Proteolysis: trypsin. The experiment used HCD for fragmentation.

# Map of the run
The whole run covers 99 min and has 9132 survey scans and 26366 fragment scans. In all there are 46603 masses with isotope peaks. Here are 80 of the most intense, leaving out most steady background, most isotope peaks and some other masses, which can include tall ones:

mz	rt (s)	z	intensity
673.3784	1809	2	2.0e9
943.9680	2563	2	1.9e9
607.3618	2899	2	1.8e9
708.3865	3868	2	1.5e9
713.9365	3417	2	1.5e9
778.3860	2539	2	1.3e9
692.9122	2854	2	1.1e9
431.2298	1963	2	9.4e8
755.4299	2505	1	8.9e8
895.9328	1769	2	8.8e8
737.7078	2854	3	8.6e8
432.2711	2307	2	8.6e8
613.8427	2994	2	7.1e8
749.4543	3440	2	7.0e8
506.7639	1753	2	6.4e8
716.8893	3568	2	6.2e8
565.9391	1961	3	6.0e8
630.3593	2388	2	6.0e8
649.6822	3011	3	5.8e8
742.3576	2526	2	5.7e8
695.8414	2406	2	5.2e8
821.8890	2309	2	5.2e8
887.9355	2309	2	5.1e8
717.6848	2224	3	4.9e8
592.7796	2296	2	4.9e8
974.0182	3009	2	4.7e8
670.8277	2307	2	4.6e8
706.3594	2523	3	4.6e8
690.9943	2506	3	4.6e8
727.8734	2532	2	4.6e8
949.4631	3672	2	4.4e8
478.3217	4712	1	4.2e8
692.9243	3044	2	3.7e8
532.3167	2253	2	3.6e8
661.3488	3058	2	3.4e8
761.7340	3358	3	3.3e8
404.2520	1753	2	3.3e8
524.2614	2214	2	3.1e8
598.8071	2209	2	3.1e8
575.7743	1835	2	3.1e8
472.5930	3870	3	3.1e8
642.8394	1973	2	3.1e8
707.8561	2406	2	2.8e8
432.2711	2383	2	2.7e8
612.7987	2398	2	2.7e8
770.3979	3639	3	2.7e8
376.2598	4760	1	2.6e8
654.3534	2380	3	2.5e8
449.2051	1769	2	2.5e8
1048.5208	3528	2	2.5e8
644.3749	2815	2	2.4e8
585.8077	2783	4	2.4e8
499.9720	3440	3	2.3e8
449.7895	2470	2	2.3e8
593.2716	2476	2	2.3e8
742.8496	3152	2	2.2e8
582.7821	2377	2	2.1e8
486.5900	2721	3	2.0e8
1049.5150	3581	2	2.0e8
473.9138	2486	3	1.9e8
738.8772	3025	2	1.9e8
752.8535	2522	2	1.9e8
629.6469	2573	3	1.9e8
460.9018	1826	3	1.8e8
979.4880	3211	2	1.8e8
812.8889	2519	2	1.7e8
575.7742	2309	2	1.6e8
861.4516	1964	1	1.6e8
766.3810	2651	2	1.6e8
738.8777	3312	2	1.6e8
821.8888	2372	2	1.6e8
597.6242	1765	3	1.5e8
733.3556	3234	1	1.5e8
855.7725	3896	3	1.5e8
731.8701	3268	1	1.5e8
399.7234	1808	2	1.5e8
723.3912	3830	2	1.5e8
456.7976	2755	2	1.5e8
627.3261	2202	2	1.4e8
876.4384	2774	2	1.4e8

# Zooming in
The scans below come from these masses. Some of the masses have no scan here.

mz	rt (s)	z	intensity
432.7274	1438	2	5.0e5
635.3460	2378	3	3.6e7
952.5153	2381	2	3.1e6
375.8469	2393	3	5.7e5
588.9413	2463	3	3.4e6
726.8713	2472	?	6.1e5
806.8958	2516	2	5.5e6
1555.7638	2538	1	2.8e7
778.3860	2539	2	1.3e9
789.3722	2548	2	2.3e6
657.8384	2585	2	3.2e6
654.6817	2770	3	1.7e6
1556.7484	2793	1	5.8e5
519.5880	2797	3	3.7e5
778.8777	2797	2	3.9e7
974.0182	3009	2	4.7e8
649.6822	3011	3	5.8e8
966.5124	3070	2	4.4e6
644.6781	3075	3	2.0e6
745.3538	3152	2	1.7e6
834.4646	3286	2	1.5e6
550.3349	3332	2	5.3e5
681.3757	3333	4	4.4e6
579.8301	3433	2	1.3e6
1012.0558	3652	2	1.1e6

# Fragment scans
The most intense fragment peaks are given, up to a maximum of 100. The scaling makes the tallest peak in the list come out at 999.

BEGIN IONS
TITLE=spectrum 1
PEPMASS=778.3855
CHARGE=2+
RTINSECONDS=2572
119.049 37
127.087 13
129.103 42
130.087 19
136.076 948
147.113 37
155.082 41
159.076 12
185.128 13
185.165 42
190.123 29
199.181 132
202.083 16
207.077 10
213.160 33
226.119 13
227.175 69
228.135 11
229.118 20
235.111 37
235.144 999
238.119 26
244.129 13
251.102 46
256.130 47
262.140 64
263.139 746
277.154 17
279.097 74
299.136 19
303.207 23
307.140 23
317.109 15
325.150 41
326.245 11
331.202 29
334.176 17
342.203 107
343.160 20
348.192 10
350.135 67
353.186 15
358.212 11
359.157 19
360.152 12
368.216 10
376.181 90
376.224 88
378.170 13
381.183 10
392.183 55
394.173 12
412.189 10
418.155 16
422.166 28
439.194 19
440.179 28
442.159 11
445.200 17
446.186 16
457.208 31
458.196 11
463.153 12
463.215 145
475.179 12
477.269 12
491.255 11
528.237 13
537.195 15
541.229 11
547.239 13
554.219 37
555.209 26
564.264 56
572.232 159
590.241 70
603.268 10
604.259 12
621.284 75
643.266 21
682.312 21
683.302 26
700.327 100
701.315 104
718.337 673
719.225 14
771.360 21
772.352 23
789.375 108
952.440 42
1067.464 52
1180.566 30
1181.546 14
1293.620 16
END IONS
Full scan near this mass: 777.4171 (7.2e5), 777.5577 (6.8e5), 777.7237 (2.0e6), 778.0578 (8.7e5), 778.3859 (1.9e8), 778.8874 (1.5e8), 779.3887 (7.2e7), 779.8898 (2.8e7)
Identified fragments:
235.144: a2
136.076: imm. Y
263.139: b2
718.337: y7
572.232: PGTSND internal
463.215: y4
199.181: LL-CO internal
789.375: y8
342.203: LLD internal
701.315: y7-NH3
700.327: y7-H2O
376.181: y3
376.224: b3
621.284: y6
279.097: DY internal
227.175: LL internal
350.135: DYA internal
262.140: y2
564.264: y5
392.183: LDY internal
1067.464: y10
256.130: PGT internal
251.102: DY-CO internal
952.440: y9
185.165: VL-CO internal
129.103: y1-H2O
155.082: PG internal
147.113: y1
213.160: VL internal
238.119: PGT-H2O internal
772.352: y8-NH3
771.360: y8-H2O
343.160: PGTS internal
229.118: LD internal
359.157: y3-NH3
130.087: y1-NH3
445.200: y4-H2O
446.186: y4-NH3
202.083: SN internal
418.155: TSND internal
317.109: SND internal
226.119: APG internal
244.129: y2-H2O
127.087: PG-CO internal
547.239: y5-NH3
604.259: y6-NH3
159.076: GT internal
360.152: GTSN internal
326.245: VLL internal
358.212: b3-H2O
603.268: y6-H2O
Assignment: YVLLDYAPGTSNDK
Confidence: 0.99

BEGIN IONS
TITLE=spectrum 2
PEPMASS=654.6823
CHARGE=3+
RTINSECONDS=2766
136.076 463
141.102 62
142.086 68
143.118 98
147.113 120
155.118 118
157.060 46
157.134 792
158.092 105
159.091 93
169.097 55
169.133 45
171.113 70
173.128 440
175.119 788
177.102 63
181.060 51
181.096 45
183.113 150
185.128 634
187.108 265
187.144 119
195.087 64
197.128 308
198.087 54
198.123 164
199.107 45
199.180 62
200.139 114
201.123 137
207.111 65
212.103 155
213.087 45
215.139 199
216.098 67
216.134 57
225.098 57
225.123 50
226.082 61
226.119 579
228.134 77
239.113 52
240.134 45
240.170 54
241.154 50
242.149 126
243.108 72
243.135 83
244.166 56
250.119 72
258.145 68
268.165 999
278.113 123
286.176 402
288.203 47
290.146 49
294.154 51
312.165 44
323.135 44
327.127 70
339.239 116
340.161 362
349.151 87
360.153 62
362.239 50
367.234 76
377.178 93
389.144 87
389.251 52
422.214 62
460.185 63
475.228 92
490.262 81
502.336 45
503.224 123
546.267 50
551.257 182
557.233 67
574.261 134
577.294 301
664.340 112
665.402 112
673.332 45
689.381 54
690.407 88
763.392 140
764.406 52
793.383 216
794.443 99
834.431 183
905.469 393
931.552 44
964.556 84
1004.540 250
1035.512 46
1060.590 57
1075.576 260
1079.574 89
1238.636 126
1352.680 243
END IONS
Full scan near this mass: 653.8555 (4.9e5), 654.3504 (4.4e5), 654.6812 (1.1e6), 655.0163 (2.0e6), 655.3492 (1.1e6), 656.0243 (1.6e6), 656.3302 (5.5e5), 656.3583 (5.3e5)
Identified fragments:
268.165: b3-H2O
157.134: a2
175.119: y1
185.128: b2
226.119: PQ internal
136.076: imm. Y
173.128: TV-CO internal
286.176: b3
905.469: y8
340.161: PQN internal
197.128: VP internal
577.294: y5
1075.576: y10
1004.540: y9
1352.680: y12
215.139: LT internal
834.431: y7
198.123: PQ-CO internal
183.113: TV-H2O internal
763.392: y6
201.123: TV internal
574.261: PQNYA internal
242.149: AVA internal
1238.636: y11
503.224: PQNY internal
278.113: NY internal
187.144: LT-CO internal
158.092: y1-NH3
143.118: AV-CO internal
377.178: y3
349.151: NYA internal
490.262: y4
367.234: b4-H2O
243.108: QN internal
250.119: NY-CO internal
171.113: AV internal
258.145: AK[Carboxymethyl] internal
360.153: y3-NH3
290.146: y2
169.133: VP-CO internal
673.332: PQNYAV internal
Assignment: ALTVPQNYAVAAK[Carboxymethyl]SLSDR
Confidence: 0.75

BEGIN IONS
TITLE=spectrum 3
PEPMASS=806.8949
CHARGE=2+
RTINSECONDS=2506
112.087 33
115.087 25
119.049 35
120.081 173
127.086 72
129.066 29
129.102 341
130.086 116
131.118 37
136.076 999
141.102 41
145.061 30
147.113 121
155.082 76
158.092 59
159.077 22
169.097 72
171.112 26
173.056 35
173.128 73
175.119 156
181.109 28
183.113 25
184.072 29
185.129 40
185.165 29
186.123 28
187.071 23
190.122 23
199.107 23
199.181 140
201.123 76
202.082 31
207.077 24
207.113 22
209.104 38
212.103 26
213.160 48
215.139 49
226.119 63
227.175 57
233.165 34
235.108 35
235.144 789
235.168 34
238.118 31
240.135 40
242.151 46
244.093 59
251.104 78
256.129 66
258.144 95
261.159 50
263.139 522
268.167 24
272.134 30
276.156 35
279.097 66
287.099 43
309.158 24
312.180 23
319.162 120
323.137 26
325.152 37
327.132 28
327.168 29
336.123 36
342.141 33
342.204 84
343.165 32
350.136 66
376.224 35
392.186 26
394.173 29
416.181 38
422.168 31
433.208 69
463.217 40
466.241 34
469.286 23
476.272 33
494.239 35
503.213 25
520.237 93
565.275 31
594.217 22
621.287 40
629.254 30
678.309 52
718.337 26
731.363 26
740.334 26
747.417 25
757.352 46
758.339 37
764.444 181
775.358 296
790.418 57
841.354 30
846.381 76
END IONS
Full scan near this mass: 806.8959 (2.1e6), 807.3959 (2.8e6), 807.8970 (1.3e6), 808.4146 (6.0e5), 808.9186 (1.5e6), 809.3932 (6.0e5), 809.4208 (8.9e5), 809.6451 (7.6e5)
Against scan 1, this peptide measures about 57.02 Da heavier. The peaks in common include scan 1's b2, b3 and y1. Shifted by that mass: that scan's y2 to 319.162, y3 to 433.208, y4 to 520.237, y5 to 621.287, y6 to 678.309.
Identified fragments:
136.076: imm. Y
235.144: a2
263.139: b2
129.102: y1-H2O
775.358: y7
199.181: LL-CO internal
147.113: y1
319.162: y2
130.086: y1-NH3
520.237: y4
342.204: LLD internal
251.104: DY-CO internal
155.082: PG internal
127.086: PG-CO internal
169.097: AP internal
433.208: y3
256.129: PGT internal
279.097: DY internal
350.136: DYA internal
226.119: APG internal
227.175: LL internal
678.309: y6
213.160: VL internal
757.352: y7-H2O
287.099: ND[Carbamidomethyl] internal
141.102: AP-CO internal
621.287: y5
463.217: LDYA internal
416.181: y3-NH3
758.339: y7-NH3
235.108: YA internal
376.224: b3
343.165: PGTS internal
238.118: PGT-H2O internal
202.082: SN internal
629.254: PGTSND[Carbamidomethyl] internal
184.072: SN-H2O internal
327.168: APGT internal
185.165: VL-CO internal
503.213: y4-NH3
207.113: YA-CO internal
159.077: GT internal
Assignment: YVLLDYAPGTSND[Carbamidomethyl]K
Confidence: 0.90

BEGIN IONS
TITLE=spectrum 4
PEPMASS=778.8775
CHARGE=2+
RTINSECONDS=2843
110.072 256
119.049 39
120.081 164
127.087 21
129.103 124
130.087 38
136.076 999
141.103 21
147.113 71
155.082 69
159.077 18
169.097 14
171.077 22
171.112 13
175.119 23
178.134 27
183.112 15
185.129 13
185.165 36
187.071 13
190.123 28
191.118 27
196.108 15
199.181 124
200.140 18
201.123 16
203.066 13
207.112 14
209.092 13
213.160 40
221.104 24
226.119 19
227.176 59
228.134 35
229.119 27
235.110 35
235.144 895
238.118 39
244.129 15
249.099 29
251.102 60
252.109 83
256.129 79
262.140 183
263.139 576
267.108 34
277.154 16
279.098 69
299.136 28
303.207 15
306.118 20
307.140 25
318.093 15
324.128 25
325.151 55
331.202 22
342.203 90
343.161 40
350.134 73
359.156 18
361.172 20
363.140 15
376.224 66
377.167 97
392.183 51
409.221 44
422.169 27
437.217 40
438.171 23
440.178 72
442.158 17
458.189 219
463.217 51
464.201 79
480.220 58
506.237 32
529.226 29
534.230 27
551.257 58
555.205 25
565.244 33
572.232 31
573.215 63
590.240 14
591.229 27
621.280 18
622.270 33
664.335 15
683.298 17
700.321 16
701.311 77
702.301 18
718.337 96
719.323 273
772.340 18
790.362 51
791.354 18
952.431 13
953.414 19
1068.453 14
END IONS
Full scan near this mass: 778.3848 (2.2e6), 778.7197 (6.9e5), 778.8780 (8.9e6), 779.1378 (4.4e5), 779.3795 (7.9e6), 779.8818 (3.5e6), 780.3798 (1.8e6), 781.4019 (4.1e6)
Relative to scan 1, this peptide measures about 0.98 Da heavier. Recurring here: that scan's b2, b3, y1 and y2. Shifted by that mass: that scan's y3 to 377.167, y4 to 464.201, y5 to 565.244, y6 to 622.270, y7 to 719.323.
Identified fragments:
136.076: imm. Y
235.144: a2
263.139: b2
719.323: y7
458.189: PGTSN[Deamidated] internal
262.140: y2
199.181: LL-CO internal
129.103: y1-H2O
377.167: y3
342.203: LLD internal
256.129: PGT internal
464.201: y4
701.311: y7-H2O
350.134: DYA internal
147.113: y1
155.082: PG internal
279.098: DY internal
376.224: b3
573.215: PGTSN[Deamidated]D internal
251.102: DY-CO internal
227.176: LL internal
790.362: y8
392.183: LDY internal
463.217: LDYA internal
213.160: VL internal
343.161: PGTS internal
238.118: PGT-H2O internal
130.087: y1-NH3
185.165: VL-CO internal
235.110: YA internal
565.244: y5
622.270: y6
229.119: LD internal
127.087: PG-CO internal
141.103: AP-CO internal
226.119: APG internal
953.414: y9
359.156: y3-H2O
159.077: GT internal
772.340: y8-H2O
702.301: y7-NH3
201.123: LD-CO internal
318.093: SN[Deamidated]D internal
244.129: y2-H2O
169.097: AP internal
207.112: YA-CO internal
1068.453: y10
203.066: SN[Deamidated] internal
Assignment: YVLLDYAPGTSN[Deamidated]DK
Confidence: 0.99

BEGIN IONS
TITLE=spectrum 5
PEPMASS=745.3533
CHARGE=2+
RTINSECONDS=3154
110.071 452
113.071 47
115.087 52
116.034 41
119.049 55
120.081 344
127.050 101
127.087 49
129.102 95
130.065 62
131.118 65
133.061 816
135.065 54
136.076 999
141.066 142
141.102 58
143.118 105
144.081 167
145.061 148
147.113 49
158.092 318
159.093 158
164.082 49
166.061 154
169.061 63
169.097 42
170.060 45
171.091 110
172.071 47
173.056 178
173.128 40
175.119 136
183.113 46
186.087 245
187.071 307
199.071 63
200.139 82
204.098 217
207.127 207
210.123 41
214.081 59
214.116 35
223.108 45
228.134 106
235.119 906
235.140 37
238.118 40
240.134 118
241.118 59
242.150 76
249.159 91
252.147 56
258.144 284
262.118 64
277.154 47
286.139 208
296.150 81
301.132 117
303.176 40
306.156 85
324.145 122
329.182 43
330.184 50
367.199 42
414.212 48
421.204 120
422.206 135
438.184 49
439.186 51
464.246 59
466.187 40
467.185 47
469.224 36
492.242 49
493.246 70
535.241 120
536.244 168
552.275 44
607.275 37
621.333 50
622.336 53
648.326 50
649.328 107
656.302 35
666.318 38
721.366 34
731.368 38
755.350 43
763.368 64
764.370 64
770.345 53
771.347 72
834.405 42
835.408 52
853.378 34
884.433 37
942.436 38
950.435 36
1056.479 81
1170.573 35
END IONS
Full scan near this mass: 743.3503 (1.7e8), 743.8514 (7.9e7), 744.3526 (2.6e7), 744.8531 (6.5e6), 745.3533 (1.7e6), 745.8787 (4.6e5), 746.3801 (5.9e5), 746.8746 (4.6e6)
Identified fragments: -
Assignment: no confident match

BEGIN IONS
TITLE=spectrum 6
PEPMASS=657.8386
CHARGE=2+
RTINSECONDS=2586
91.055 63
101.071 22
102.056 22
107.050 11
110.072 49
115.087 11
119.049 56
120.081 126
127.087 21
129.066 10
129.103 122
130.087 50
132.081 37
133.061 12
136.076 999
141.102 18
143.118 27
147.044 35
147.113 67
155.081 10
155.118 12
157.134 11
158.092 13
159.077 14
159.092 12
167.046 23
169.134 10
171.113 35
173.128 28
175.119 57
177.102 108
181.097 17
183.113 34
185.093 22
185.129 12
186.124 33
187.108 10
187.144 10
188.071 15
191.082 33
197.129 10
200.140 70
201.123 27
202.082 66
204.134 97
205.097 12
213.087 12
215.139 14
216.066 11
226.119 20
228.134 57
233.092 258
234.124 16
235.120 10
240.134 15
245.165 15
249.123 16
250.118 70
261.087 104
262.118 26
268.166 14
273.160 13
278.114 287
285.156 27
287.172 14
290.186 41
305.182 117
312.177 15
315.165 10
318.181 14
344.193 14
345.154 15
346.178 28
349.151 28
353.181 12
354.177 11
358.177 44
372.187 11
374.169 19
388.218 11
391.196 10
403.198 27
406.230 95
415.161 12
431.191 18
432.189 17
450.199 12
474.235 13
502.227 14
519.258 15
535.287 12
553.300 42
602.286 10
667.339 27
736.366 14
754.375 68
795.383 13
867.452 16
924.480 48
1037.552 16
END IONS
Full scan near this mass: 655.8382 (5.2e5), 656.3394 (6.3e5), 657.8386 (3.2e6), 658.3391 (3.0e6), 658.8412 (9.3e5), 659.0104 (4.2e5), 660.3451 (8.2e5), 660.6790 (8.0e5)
Identified fragments:
136.076: imm. Y
278.114: b2
120.081: imm. F
129.103: y1-H2O
305.182: y3
261.087: b2-NH3
204.134: y2
406.230: y4
250.118: a2
200.140: NL-CO internal
754.375: y7
147.113: y1
202.082: SN internal
228.134: NL internal
130.087: y1-NH3
924.480: y9
553.300: y5
171.113: LG internal
183.113: LS-H2O internal
186.124: y2-H2O
349.151: SNF internal
173.128: LS-CO internal
667.339: y6
143.118: LG-CO internal
201.123: LS internal
285.156: NLG internal
262.118: NF internal
374.169: b3-NH3
431.191: b4-NH3
249.123: FT internal
867.452: y8
234.124: NF-CO internal
1037.552: y10
159.077: TG internal
736.366: y7-H2O
287.172: y3-H2O
535.287: y5-H2O
450.199: SNFT internal
372.187: GLSN internal
388.218: y4-H2O
391.196: b3
315.165: LSN internal
187.108: y2-NH3
Assignment: YNLGLSNFTTGK
Confidence: 0.99

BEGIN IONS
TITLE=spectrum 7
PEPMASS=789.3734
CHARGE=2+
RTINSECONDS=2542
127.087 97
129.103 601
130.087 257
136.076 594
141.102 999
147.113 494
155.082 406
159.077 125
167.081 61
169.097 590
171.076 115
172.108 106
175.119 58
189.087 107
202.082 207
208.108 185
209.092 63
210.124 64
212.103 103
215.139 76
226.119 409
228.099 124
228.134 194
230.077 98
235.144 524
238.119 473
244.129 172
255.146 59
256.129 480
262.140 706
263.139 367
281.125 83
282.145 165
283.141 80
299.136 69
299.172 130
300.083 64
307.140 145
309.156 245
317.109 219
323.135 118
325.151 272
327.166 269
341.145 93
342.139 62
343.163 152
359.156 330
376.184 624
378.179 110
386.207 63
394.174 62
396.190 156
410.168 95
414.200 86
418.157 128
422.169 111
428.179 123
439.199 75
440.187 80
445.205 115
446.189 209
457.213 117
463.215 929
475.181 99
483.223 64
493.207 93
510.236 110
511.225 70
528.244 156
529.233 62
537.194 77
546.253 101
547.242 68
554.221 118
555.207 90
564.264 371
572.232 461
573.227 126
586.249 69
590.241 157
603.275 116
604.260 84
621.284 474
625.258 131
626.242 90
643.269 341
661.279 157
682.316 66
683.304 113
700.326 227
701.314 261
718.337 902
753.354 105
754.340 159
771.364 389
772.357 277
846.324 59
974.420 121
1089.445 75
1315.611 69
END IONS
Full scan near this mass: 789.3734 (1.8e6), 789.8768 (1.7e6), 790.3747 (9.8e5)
Compared with scan 1, this peptide measures about 21.98 Da heavier. Shared peaks include scan 1's b2, y1, y2, y3, y4, y5, y6 and y7. Moved by the same mass: scan 1's y10 to 1089.445.
Identified fragments:
141.102: AP-CO internal
463.215: y4
718.337: y7
262.140: y2
376.184: y3
129.103: y1-H2O
136.076: imm. Y
169.097: AP internal
235.144: a2
147.113: y1
256.129: PGT internal
621.284: y6
238.119: PGT-H2O internal
572.232: PGTSND internal
226.119: APG internal
155.082: PG internal
771.364: b6-H2O
564.264: y5
263.139: b2
359.156: y3-NH3
327.166: APGT internal
701.314: y7-NH3
130.087: y1-NH3
700.326: y7-H2O
317.109: SND internal
446.189: y4-NH3
202.082: SN internal
244.129: y2-H2O
343.163: PGTS internal
418.157: TSND internal
159.077: GT internal
603.275: y6-H2O
171.076: TS-H2O internal
445.205: y4-H2O
189.087: TS internal
546.253: y5-H2O
230.077: ND internal
127.087: PG-CO internal
604.260: y6-NH3
1089.445: y10
1315.611: y12
547.242: y5-NH3
Assignment: YVLLDYAPGTSNDK with a sodium ion in place of a proton (+21.982 Da) (unlocalised)
Confidence: 0.90

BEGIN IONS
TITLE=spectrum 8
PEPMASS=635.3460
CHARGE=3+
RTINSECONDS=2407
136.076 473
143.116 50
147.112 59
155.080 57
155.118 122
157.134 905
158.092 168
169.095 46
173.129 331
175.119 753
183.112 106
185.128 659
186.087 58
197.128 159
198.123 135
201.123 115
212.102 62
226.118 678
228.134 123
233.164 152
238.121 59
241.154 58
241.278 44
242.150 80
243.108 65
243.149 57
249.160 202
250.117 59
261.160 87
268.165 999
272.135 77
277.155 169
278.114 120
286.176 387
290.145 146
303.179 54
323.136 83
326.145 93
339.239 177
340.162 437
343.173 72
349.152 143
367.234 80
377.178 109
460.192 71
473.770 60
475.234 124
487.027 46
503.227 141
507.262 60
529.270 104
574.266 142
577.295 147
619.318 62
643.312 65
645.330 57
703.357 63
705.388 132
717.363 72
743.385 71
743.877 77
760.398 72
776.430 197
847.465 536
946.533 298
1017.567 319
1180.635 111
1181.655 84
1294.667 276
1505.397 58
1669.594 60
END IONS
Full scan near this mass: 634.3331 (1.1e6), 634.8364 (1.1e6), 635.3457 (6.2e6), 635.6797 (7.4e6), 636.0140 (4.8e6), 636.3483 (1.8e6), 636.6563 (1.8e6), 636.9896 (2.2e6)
Identified fragments:
268.165: b3-H2O
157.134: a2
175.119: y1
226.118: PQ internal
185.128: b2
847.465: y8
136.076: imm. Y
340.162: PQN internal
286.176: b3
173.129: TV-CO internal
1017.567: y10
946.533: y9
1294.667: y12
776.430: y7
158.092: y1-NH3
197.128: VP internal
577.295: y5
290.145: y2
349.152: NYA internal
574.266: PQNYA internal
503.227: PQNY internal
198.123: PQ-CO internal
705.388: y6
278.114: NY internal
201.123: TV internal
1180.635: y11
377.178: y3
183.112: TV-H2O internal
242.150: AVA internal
367.234: b4-H2O
272.135: y2-H2O
760.398: y14(2+)
243.108: QN internal
703.357: y13-NH3(2+)
473.770: y9(2+)
250.117: NY-CO internal
Assignment: ALTVPQNYAVAAKSLSDR
Confidence: 0.99

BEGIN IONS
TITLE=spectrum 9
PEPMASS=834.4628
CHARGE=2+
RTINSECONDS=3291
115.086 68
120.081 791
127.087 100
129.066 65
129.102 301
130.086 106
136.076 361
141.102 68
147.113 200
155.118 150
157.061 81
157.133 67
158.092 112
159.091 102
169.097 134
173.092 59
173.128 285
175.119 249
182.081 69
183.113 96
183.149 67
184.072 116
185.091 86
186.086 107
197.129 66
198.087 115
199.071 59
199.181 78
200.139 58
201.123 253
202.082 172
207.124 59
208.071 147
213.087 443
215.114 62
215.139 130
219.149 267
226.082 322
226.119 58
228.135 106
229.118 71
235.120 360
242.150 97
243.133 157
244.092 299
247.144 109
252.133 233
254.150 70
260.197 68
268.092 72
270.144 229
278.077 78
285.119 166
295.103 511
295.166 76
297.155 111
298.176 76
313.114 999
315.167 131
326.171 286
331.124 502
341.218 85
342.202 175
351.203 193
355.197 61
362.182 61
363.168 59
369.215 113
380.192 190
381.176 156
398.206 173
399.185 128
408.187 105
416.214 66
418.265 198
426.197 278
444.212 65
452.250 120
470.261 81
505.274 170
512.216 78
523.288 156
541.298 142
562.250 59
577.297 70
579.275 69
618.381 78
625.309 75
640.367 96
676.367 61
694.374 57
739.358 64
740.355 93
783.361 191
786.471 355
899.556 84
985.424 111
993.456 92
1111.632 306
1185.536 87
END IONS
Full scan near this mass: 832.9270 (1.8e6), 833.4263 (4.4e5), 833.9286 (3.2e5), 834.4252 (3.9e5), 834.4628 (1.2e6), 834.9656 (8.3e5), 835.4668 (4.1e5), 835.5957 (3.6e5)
Identified fragments:
313.114: b3-H2O
331.124: b3
786.471: y8
226.082: b2-H2O
1111.632: y11
129.102: y1-H2O
244.092: b2
326.171: LPD internal
426.197: b4-H2O
252.133: PAT-H2O internal
270.144: PAT internal
147.113: y1
418.265: y4
541.298: PATVTA internal
315.167: NSI internal
369.215: PATV internal
297.155: NSI-H2O internal
130.086: y1-NH3
899.556: y9
470.261: PATVT internal
618.381: y6
416.214: a4
444.212: b4
Assignment: ENSILPDIPATVTAVK
Confidence: 0.99

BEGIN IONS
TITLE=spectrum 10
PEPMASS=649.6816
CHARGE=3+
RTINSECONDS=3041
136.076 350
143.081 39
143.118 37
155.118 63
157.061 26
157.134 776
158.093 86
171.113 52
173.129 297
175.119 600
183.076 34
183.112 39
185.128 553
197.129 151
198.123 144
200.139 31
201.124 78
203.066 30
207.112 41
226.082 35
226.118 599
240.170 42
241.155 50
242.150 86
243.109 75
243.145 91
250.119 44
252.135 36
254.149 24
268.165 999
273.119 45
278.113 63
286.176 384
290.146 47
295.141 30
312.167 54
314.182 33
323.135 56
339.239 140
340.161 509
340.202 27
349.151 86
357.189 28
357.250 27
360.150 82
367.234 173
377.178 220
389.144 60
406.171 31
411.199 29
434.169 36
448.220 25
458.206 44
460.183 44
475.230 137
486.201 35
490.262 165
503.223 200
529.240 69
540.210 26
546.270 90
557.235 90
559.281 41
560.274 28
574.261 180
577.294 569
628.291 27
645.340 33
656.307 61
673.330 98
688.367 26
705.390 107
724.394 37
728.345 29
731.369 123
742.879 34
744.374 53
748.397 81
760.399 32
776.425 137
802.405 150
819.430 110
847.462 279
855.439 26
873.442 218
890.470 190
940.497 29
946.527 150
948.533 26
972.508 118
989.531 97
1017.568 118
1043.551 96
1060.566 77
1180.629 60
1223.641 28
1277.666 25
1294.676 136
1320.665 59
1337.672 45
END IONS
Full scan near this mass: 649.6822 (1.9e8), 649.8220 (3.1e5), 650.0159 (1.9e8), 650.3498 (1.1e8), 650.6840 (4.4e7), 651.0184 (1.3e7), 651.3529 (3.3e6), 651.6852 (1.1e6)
Relative to scan 8, the neutral mass is about 43.01 Da heavier. Recurring here: that scan's b2, b3, y1, y2, y3 and y5. Moved by the same mass: that scan's y6 to 748.397, y7 to 819.430, y8 to 890.470, y9 to 989.531, y10 to 1060.566.
Identified fragments:
268.165: b3-H2O
157.134: a2
175.119: y1
226.118: PQ internal
577.294: y5
185.128: b2
340.161: PQN internal
286.176: b3
136.076: imm. Y
173.129: TV-CO internal
377.178: y3
873.442: y8-NH3
503.223: PQNY internal
890.470: y8
574.261: PQNYA internal
367.234: b4-H2O
490.262: y4
197.129: VP internal
802.405: y7-NH3
198.123: PQ-CO internal
731.369: y6-NH3
972.508: y9-NH3
819.430: y7
673.330: PQNYAV internal
989.531: y9
1043.551: y10-NH3
243.145: AK[Carbamyl] internal
349.151: NYA internal
158.093: y1-NH3
242.150: AVA internal
360.150: y3-NH3
748.397: y6
201.124: TV internal
1060.566: y10
243.109: QN internal
278.113: NY internal
1320.665: y12-NH3
171.113: AV internal
290.146: y2
1337.672: y12
273.119: y2-NH3
250.119: NY-CO internal
559.281: y5-H2O
183.112: TV-H2O internal
143.081: AA internal
724.394: b7
143.118: AV-CO internal
314.182: AAK[Carbamyl] internal
406.171: QNY internal
203.066: SD internal
940.497: b9-H2O
1223.641: y11
448.220: NYAV internal
Assignment: ALTVPQNYAVAAK[Carbamyl]SLSDR
Confidence: 0.90

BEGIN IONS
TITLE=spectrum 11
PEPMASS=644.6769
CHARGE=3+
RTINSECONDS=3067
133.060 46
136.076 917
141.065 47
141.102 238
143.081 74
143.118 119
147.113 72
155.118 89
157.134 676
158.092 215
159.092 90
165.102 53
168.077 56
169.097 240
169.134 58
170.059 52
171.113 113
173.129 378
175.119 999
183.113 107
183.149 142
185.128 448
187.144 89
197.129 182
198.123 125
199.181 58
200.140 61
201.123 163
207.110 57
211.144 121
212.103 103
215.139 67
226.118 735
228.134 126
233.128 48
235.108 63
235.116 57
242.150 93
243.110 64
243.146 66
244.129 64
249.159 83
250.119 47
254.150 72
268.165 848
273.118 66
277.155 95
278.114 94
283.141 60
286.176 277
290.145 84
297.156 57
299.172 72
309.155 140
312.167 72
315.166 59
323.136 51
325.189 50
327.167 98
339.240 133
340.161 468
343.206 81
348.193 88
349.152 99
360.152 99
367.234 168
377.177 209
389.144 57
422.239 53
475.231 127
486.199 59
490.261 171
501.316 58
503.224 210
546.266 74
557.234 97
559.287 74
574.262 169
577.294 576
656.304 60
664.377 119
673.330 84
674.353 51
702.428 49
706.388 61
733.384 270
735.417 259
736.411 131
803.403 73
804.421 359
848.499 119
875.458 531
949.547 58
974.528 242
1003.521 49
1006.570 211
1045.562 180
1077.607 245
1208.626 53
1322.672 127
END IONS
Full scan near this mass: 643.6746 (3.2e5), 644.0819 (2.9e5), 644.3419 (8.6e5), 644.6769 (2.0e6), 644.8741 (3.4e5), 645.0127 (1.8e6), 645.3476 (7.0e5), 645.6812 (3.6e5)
Compared with scan 8, the neutral mass is about 27.99 Da heavier. The peaks in common include scan 8's b2, b3, y1, y2, y3 and y5. Moved by the same mass: scan 8's y6 to 733.384, y7 to 804.421, y8 to 875.458, y9 to 974.528, y10 to 1045.562.
Identified fragments:
175.119: y1
136.076: imm. Y
268.165: b3-H2O
226.118: PQ internal
157.134: a2
577.294: y5
875.458: y8
340.161: PQN internal
185.128: b2
173.129: TV-CO internal
804.421: y7
286.176: b3
733.384: y6
974.528: y9
158.092: y1-NH3
503.224: PQNY internal
377.177: y3
197.129: VP internal
1045.562: y10
490.261: y4
574.262: PQNYA internal
367.234: b4-H2O
201.123: TV internal
1322.672: y12
228.134: AK[Formyl] internal
198.123: PQ-CO internal
143.118: AV-CO internal
171.113: AV internal
183.113: TV-H2O internal
349.152: NYA internal
360.152: y3-NH3
278.114: NY internal
242.150: AVA internal
187.144: LT-CO internal
290.145: y2
673.330: PQNYAV internal
559.287: y5-H2O
143.081: AA internal
299.172: AAK[Formyl] internal
215.139: LT internal
273.118: y2-NH3
244.129: K[Formyl]S internal
243.110: QN internal
235.108: YA internal
200.140: AK[Formyl]-CO internal
706.388: b7-H2O
315.166: AK[Formyl]S internal
169.134: VP-CO internal
297.156: AK[Formyl]S-H2O internal
1208.626: y11
325.189: VPQ internal
250.119: NY-CO internal
Assignment: ALTVPQNYAVAAK[Formyl]SLSDR
Confidence: 0.90

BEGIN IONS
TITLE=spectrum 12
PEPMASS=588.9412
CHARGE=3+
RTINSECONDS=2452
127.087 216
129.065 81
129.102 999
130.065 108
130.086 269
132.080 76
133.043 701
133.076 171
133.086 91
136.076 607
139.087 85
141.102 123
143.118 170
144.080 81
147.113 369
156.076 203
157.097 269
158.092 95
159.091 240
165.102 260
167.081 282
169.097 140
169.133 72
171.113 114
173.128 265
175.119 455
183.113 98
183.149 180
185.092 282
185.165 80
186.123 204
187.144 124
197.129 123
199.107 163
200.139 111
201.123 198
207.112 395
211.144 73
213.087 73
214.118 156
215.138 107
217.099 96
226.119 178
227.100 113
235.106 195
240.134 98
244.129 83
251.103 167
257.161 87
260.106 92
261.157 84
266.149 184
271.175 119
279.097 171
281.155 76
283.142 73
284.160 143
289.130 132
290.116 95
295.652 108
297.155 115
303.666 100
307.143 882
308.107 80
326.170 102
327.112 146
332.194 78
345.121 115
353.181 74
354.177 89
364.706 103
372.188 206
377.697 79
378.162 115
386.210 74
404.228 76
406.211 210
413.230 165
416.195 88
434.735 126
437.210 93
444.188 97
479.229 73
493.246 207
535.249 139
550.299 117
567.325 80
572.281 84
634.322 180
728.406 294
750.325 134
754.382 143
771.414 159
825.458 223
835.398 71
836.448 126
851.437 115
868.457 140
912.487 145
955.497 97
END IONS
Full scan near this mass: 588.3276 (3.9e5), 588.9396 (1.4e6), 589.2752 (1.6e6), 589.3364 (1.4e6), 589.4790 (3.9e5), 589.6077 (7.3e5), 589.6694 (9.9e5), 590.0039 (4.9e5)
Identified fragments:
129.102: y1-H2O
307.143: y2
133.043: imm. C(cam)
136.076: imm. Y
147.113: y1
130.086: y1-NH3
406.211: y3
493.246: y4
372.188: b4
266.149: PSV-H2O internal
634.322: b6
327.112: C[Carbamidomethyl]PS-H2O internal
284.160: PSV internal
535.249: b5
750.325: y6
289.130: y2-H2O
345.121: C[Carbamidomethyl]PS internal
378.162: DYV internal
295.652: y5(2+)
240.134: b3-NH3
444.188: C[Carbamidomethyl]PSV internal
290.116: y2-NH3
354.177: b4-H2O
257.161: b3
572.281: y5-H2O
129.065: b2
Assignment: AGKDYVFSFC[Carbamidomethyl]PSVC[Carbamidomethyl]K
Confidence: 0.99

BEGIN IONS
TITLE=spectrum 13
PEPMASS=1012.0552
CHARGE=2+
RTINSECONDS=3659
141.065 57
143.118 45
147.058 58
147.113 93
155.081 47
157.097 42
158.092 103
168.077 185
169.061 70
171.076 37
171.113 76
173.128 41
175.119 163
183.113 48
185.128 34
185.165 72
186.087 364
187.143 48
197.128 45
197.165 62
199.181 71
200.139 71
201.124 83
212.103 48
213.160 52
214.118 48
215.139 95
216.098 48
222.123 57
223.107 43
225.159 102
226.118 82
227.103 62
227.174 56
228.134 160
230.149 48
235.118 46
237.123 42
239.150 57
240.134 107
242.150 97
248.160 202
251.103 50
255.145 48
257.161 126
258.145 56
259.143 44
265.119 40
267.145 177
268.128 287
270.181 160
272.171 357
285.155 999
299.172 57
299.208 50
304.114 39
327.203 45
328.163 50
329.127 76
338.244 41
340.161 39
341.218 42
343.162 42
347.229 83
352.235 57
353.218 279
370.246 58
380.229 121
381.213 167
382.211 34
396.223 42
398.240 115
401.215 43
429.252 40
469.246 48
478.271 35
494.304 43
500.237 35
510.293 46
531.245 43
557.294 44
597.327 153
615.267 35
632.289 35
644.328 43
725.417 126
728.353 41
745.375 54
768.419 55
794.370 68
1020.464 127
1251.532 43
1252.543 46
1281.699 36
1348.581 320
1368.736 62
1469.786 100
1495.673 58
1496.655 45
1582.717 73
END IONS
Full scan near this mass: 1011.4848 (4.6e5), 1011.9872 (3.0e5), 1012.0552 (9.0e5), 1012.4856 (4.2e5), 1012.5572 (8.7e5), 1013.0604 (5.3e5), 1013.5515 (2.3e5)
Identified fragments: -
Assignment: none found

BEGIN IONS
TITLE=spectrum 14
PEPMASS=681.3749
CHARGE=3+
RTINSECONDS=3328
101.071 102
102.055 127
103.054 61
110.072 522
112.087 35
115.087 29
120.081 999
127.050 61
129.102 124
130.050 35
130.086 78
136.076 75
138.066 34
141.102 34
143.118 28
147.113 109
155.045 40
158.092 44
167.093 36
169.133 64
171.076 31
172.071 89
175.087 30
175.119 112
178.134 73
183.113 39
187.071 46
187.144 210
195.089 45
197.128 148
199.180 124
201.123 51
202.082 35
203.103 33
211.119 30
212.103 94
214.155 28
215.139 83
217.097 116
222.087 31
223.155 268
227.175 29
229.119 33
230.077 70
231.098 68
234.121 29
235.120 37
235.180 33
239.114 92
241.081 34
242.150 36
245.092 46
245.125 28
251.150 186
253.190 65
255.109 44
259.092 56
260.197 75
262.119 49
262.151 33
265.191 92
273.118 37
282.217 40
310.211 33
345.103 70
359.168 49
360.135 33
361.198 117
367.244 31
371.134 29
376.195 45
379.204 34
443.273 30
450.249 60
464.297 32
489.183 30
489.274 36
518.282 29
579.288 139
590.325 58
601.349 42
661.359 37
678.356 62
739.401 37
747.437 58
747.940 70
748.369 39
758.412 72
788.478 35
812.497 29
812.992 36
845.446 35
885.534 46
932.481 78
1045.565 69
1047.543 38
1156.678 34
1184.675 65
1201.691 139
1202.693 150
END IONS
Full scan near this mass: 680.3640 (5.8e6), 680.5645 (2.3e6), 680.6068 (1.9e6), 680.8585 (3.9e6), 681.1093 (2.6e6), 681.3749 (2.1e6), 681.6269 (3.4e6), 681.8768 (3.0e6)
Identified fragments:
187.144: y3(2+)
102.055: a1
129.102: y1-H2O
147.113: y1
265.191: y4(2+)
130.086: y1-NH3
260.197: y2
231.098: a2
259.092: b2
748.369: b13-H2O(2+)
112.087: imm. R-NH3
241.081: b2-H2O
489.183: b4
Assignment: EETEVLEVRIDEARLLK
Confidence: 0.65

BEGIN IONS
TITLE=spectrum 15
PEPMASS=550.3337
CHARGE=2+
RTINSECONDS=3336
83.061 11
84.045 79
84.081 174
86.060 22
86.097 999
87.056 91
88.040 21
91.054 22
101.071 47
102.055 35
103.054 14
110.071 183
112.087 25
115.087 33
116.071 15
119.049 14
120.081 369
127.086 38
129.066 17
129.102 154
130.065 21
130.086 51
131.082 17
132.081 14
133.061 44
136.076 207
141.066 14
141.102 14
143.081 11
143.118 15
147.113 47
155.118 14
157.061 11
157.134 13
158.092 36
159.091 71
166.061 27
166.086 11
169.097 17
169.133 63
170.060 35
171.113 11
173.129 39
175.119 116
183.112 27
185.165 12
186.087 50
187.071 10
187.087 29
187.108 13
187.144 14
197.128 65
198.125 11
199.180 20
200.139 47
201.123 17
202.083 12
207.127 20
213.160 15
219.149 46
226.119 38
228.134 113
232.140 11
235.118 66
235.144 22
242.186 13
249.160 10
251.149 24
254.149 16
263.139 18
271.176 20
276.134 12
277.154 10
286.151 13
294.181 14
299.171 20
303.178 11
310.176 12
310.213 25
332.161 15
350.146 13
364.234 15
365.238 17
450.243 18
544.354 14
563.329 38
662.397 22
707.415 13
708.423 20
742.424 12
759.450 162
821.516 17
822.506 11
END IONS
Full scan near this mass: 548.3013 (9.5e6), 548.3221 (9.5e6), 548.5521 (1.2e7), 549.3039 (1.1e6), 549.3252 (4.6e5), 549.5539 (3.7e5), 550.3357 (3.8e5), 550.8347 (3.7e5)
Identified fragments:
86.097: imm. L/I
120.081: imm. F
759.450: y6
175.119: y1
228.134: b3
87.056: a2
84.045: imm. Q-NH3
197.128: PV internal
169.133: PV-CO internal
101.071: imm. Q
200.139: a3
563.329: y4
158.092: y1-NH3
310.213: IPV internal
112.087: imm. R-NH3
662.397: y5
450.243: y3
143.118: GI-CO internal
213.160: VL internal
286.151: y2-NH3
742.424: y6-NH3
276.134: FQ internal
185.165: VL-CO internal
171.113: GI internal
303.178: y2
Assignment: GGIIPVLFQR
Confidence: 0.99

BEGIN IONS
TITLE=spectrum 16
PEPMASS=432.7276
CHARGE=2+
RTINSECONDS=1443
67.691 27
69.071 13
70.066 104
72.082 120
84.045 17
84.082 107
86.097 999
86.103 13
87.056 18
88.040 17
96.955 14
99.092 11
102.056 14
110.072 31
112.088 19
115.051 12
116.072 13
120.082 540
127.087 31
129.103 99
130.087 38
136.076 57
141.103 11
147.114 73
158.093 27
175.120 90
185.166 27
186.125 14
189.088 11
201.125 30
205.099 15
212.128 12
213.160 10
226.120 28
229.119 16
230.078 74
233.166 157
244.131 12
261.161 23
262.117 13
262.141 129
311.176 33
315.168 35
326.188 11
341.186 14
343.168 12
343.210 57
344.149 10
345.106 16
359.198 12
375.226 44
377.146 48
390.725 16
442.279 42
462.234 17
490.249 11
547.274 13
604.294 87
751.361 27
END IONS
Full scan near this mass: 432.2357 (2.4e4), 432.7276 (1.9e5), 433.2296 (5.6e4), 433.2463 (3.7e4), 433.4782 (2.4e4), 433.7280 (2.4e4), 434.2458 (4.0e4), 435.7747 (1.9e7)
Identified fragments:
86.097: imm. L/I
120.082: imm. F
233.166: a2
262.141: y2
84.082: imm. K-NH3
129.103: y1-H2O
604.294: y6
230.078: GGD internal
147.114: y1
377.146: FGGD internal
375.226: y3
130.087: y1-NH3
201.125: DI-CO internal
751.361: y7
261.161: b2
87.056: GG-CO internal
88.040: imm. D
229.119: DI internal
205.099: FG internal
547.274: y5
115.051: GG internal
244.131: y2-H2O
490.249: y4
344.149: DID internal
Assignment: LFGGDIDK
Confidence: 0.98

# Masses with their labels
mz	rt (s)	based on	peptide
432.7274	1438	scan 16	LFGGDIDK
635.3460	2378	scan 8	ALTVPQNYAVAAKSLSDR
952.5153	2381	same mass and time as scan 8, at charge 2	ALTVPQNYAVAAKSLSDR
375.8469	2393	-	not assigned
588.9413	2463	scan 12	AGKDYVFSFC[Carbamidomethyl]PSVC[Carbamidomethyl]K
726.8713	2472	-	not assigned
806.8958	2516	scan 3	YVLLDYAPGTSND[Carbamidomethyl]K
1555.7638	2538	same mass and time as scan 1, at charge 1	YVLLDYAPGTSNDK
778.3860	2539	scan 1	YVLLDYAPGTSNDK
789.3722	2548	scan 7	YVLLDYAPGTSNDK with a sodium ion in place of a proton (+21.982 Da); the site is not settled
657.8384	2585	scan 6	YNLGLSNFTTGK
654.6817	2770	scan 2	ALTVPQNYAVAAK[Carboxymethyl]SLSDR (uncertain)
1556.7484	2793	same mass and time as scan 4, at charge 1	YVLLDYAPGTSN[Deamidated]DK
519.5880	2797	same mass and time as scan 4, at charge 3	YVLLDYAPGTSN[Deamidated]DK
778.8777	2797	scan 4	YVLLDYAPGTSN[Deamidated]DK
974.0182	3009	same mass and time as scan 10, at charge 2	ALTVPQNYAVAAK[Carbamyl]SLSDR
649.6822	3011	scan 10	ALTVPQNYAVAAK[Carbamyl]SLSDR
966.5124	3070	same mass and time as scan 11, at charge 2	ALTVPQNYAVAAK[Formyl]SLSDR
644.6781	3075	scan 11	ALTVPQNYAVAAK[Formyl]SLSDR
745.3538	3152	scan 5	not assigned
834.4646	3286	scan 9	ENSILPDIPATVTAVK
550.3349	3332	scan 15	GGIIPVLFQR
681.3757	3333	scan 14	EETEVLEVRIDEARLLK (uncertain)
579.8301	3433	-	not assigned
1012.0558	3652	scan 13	not assigned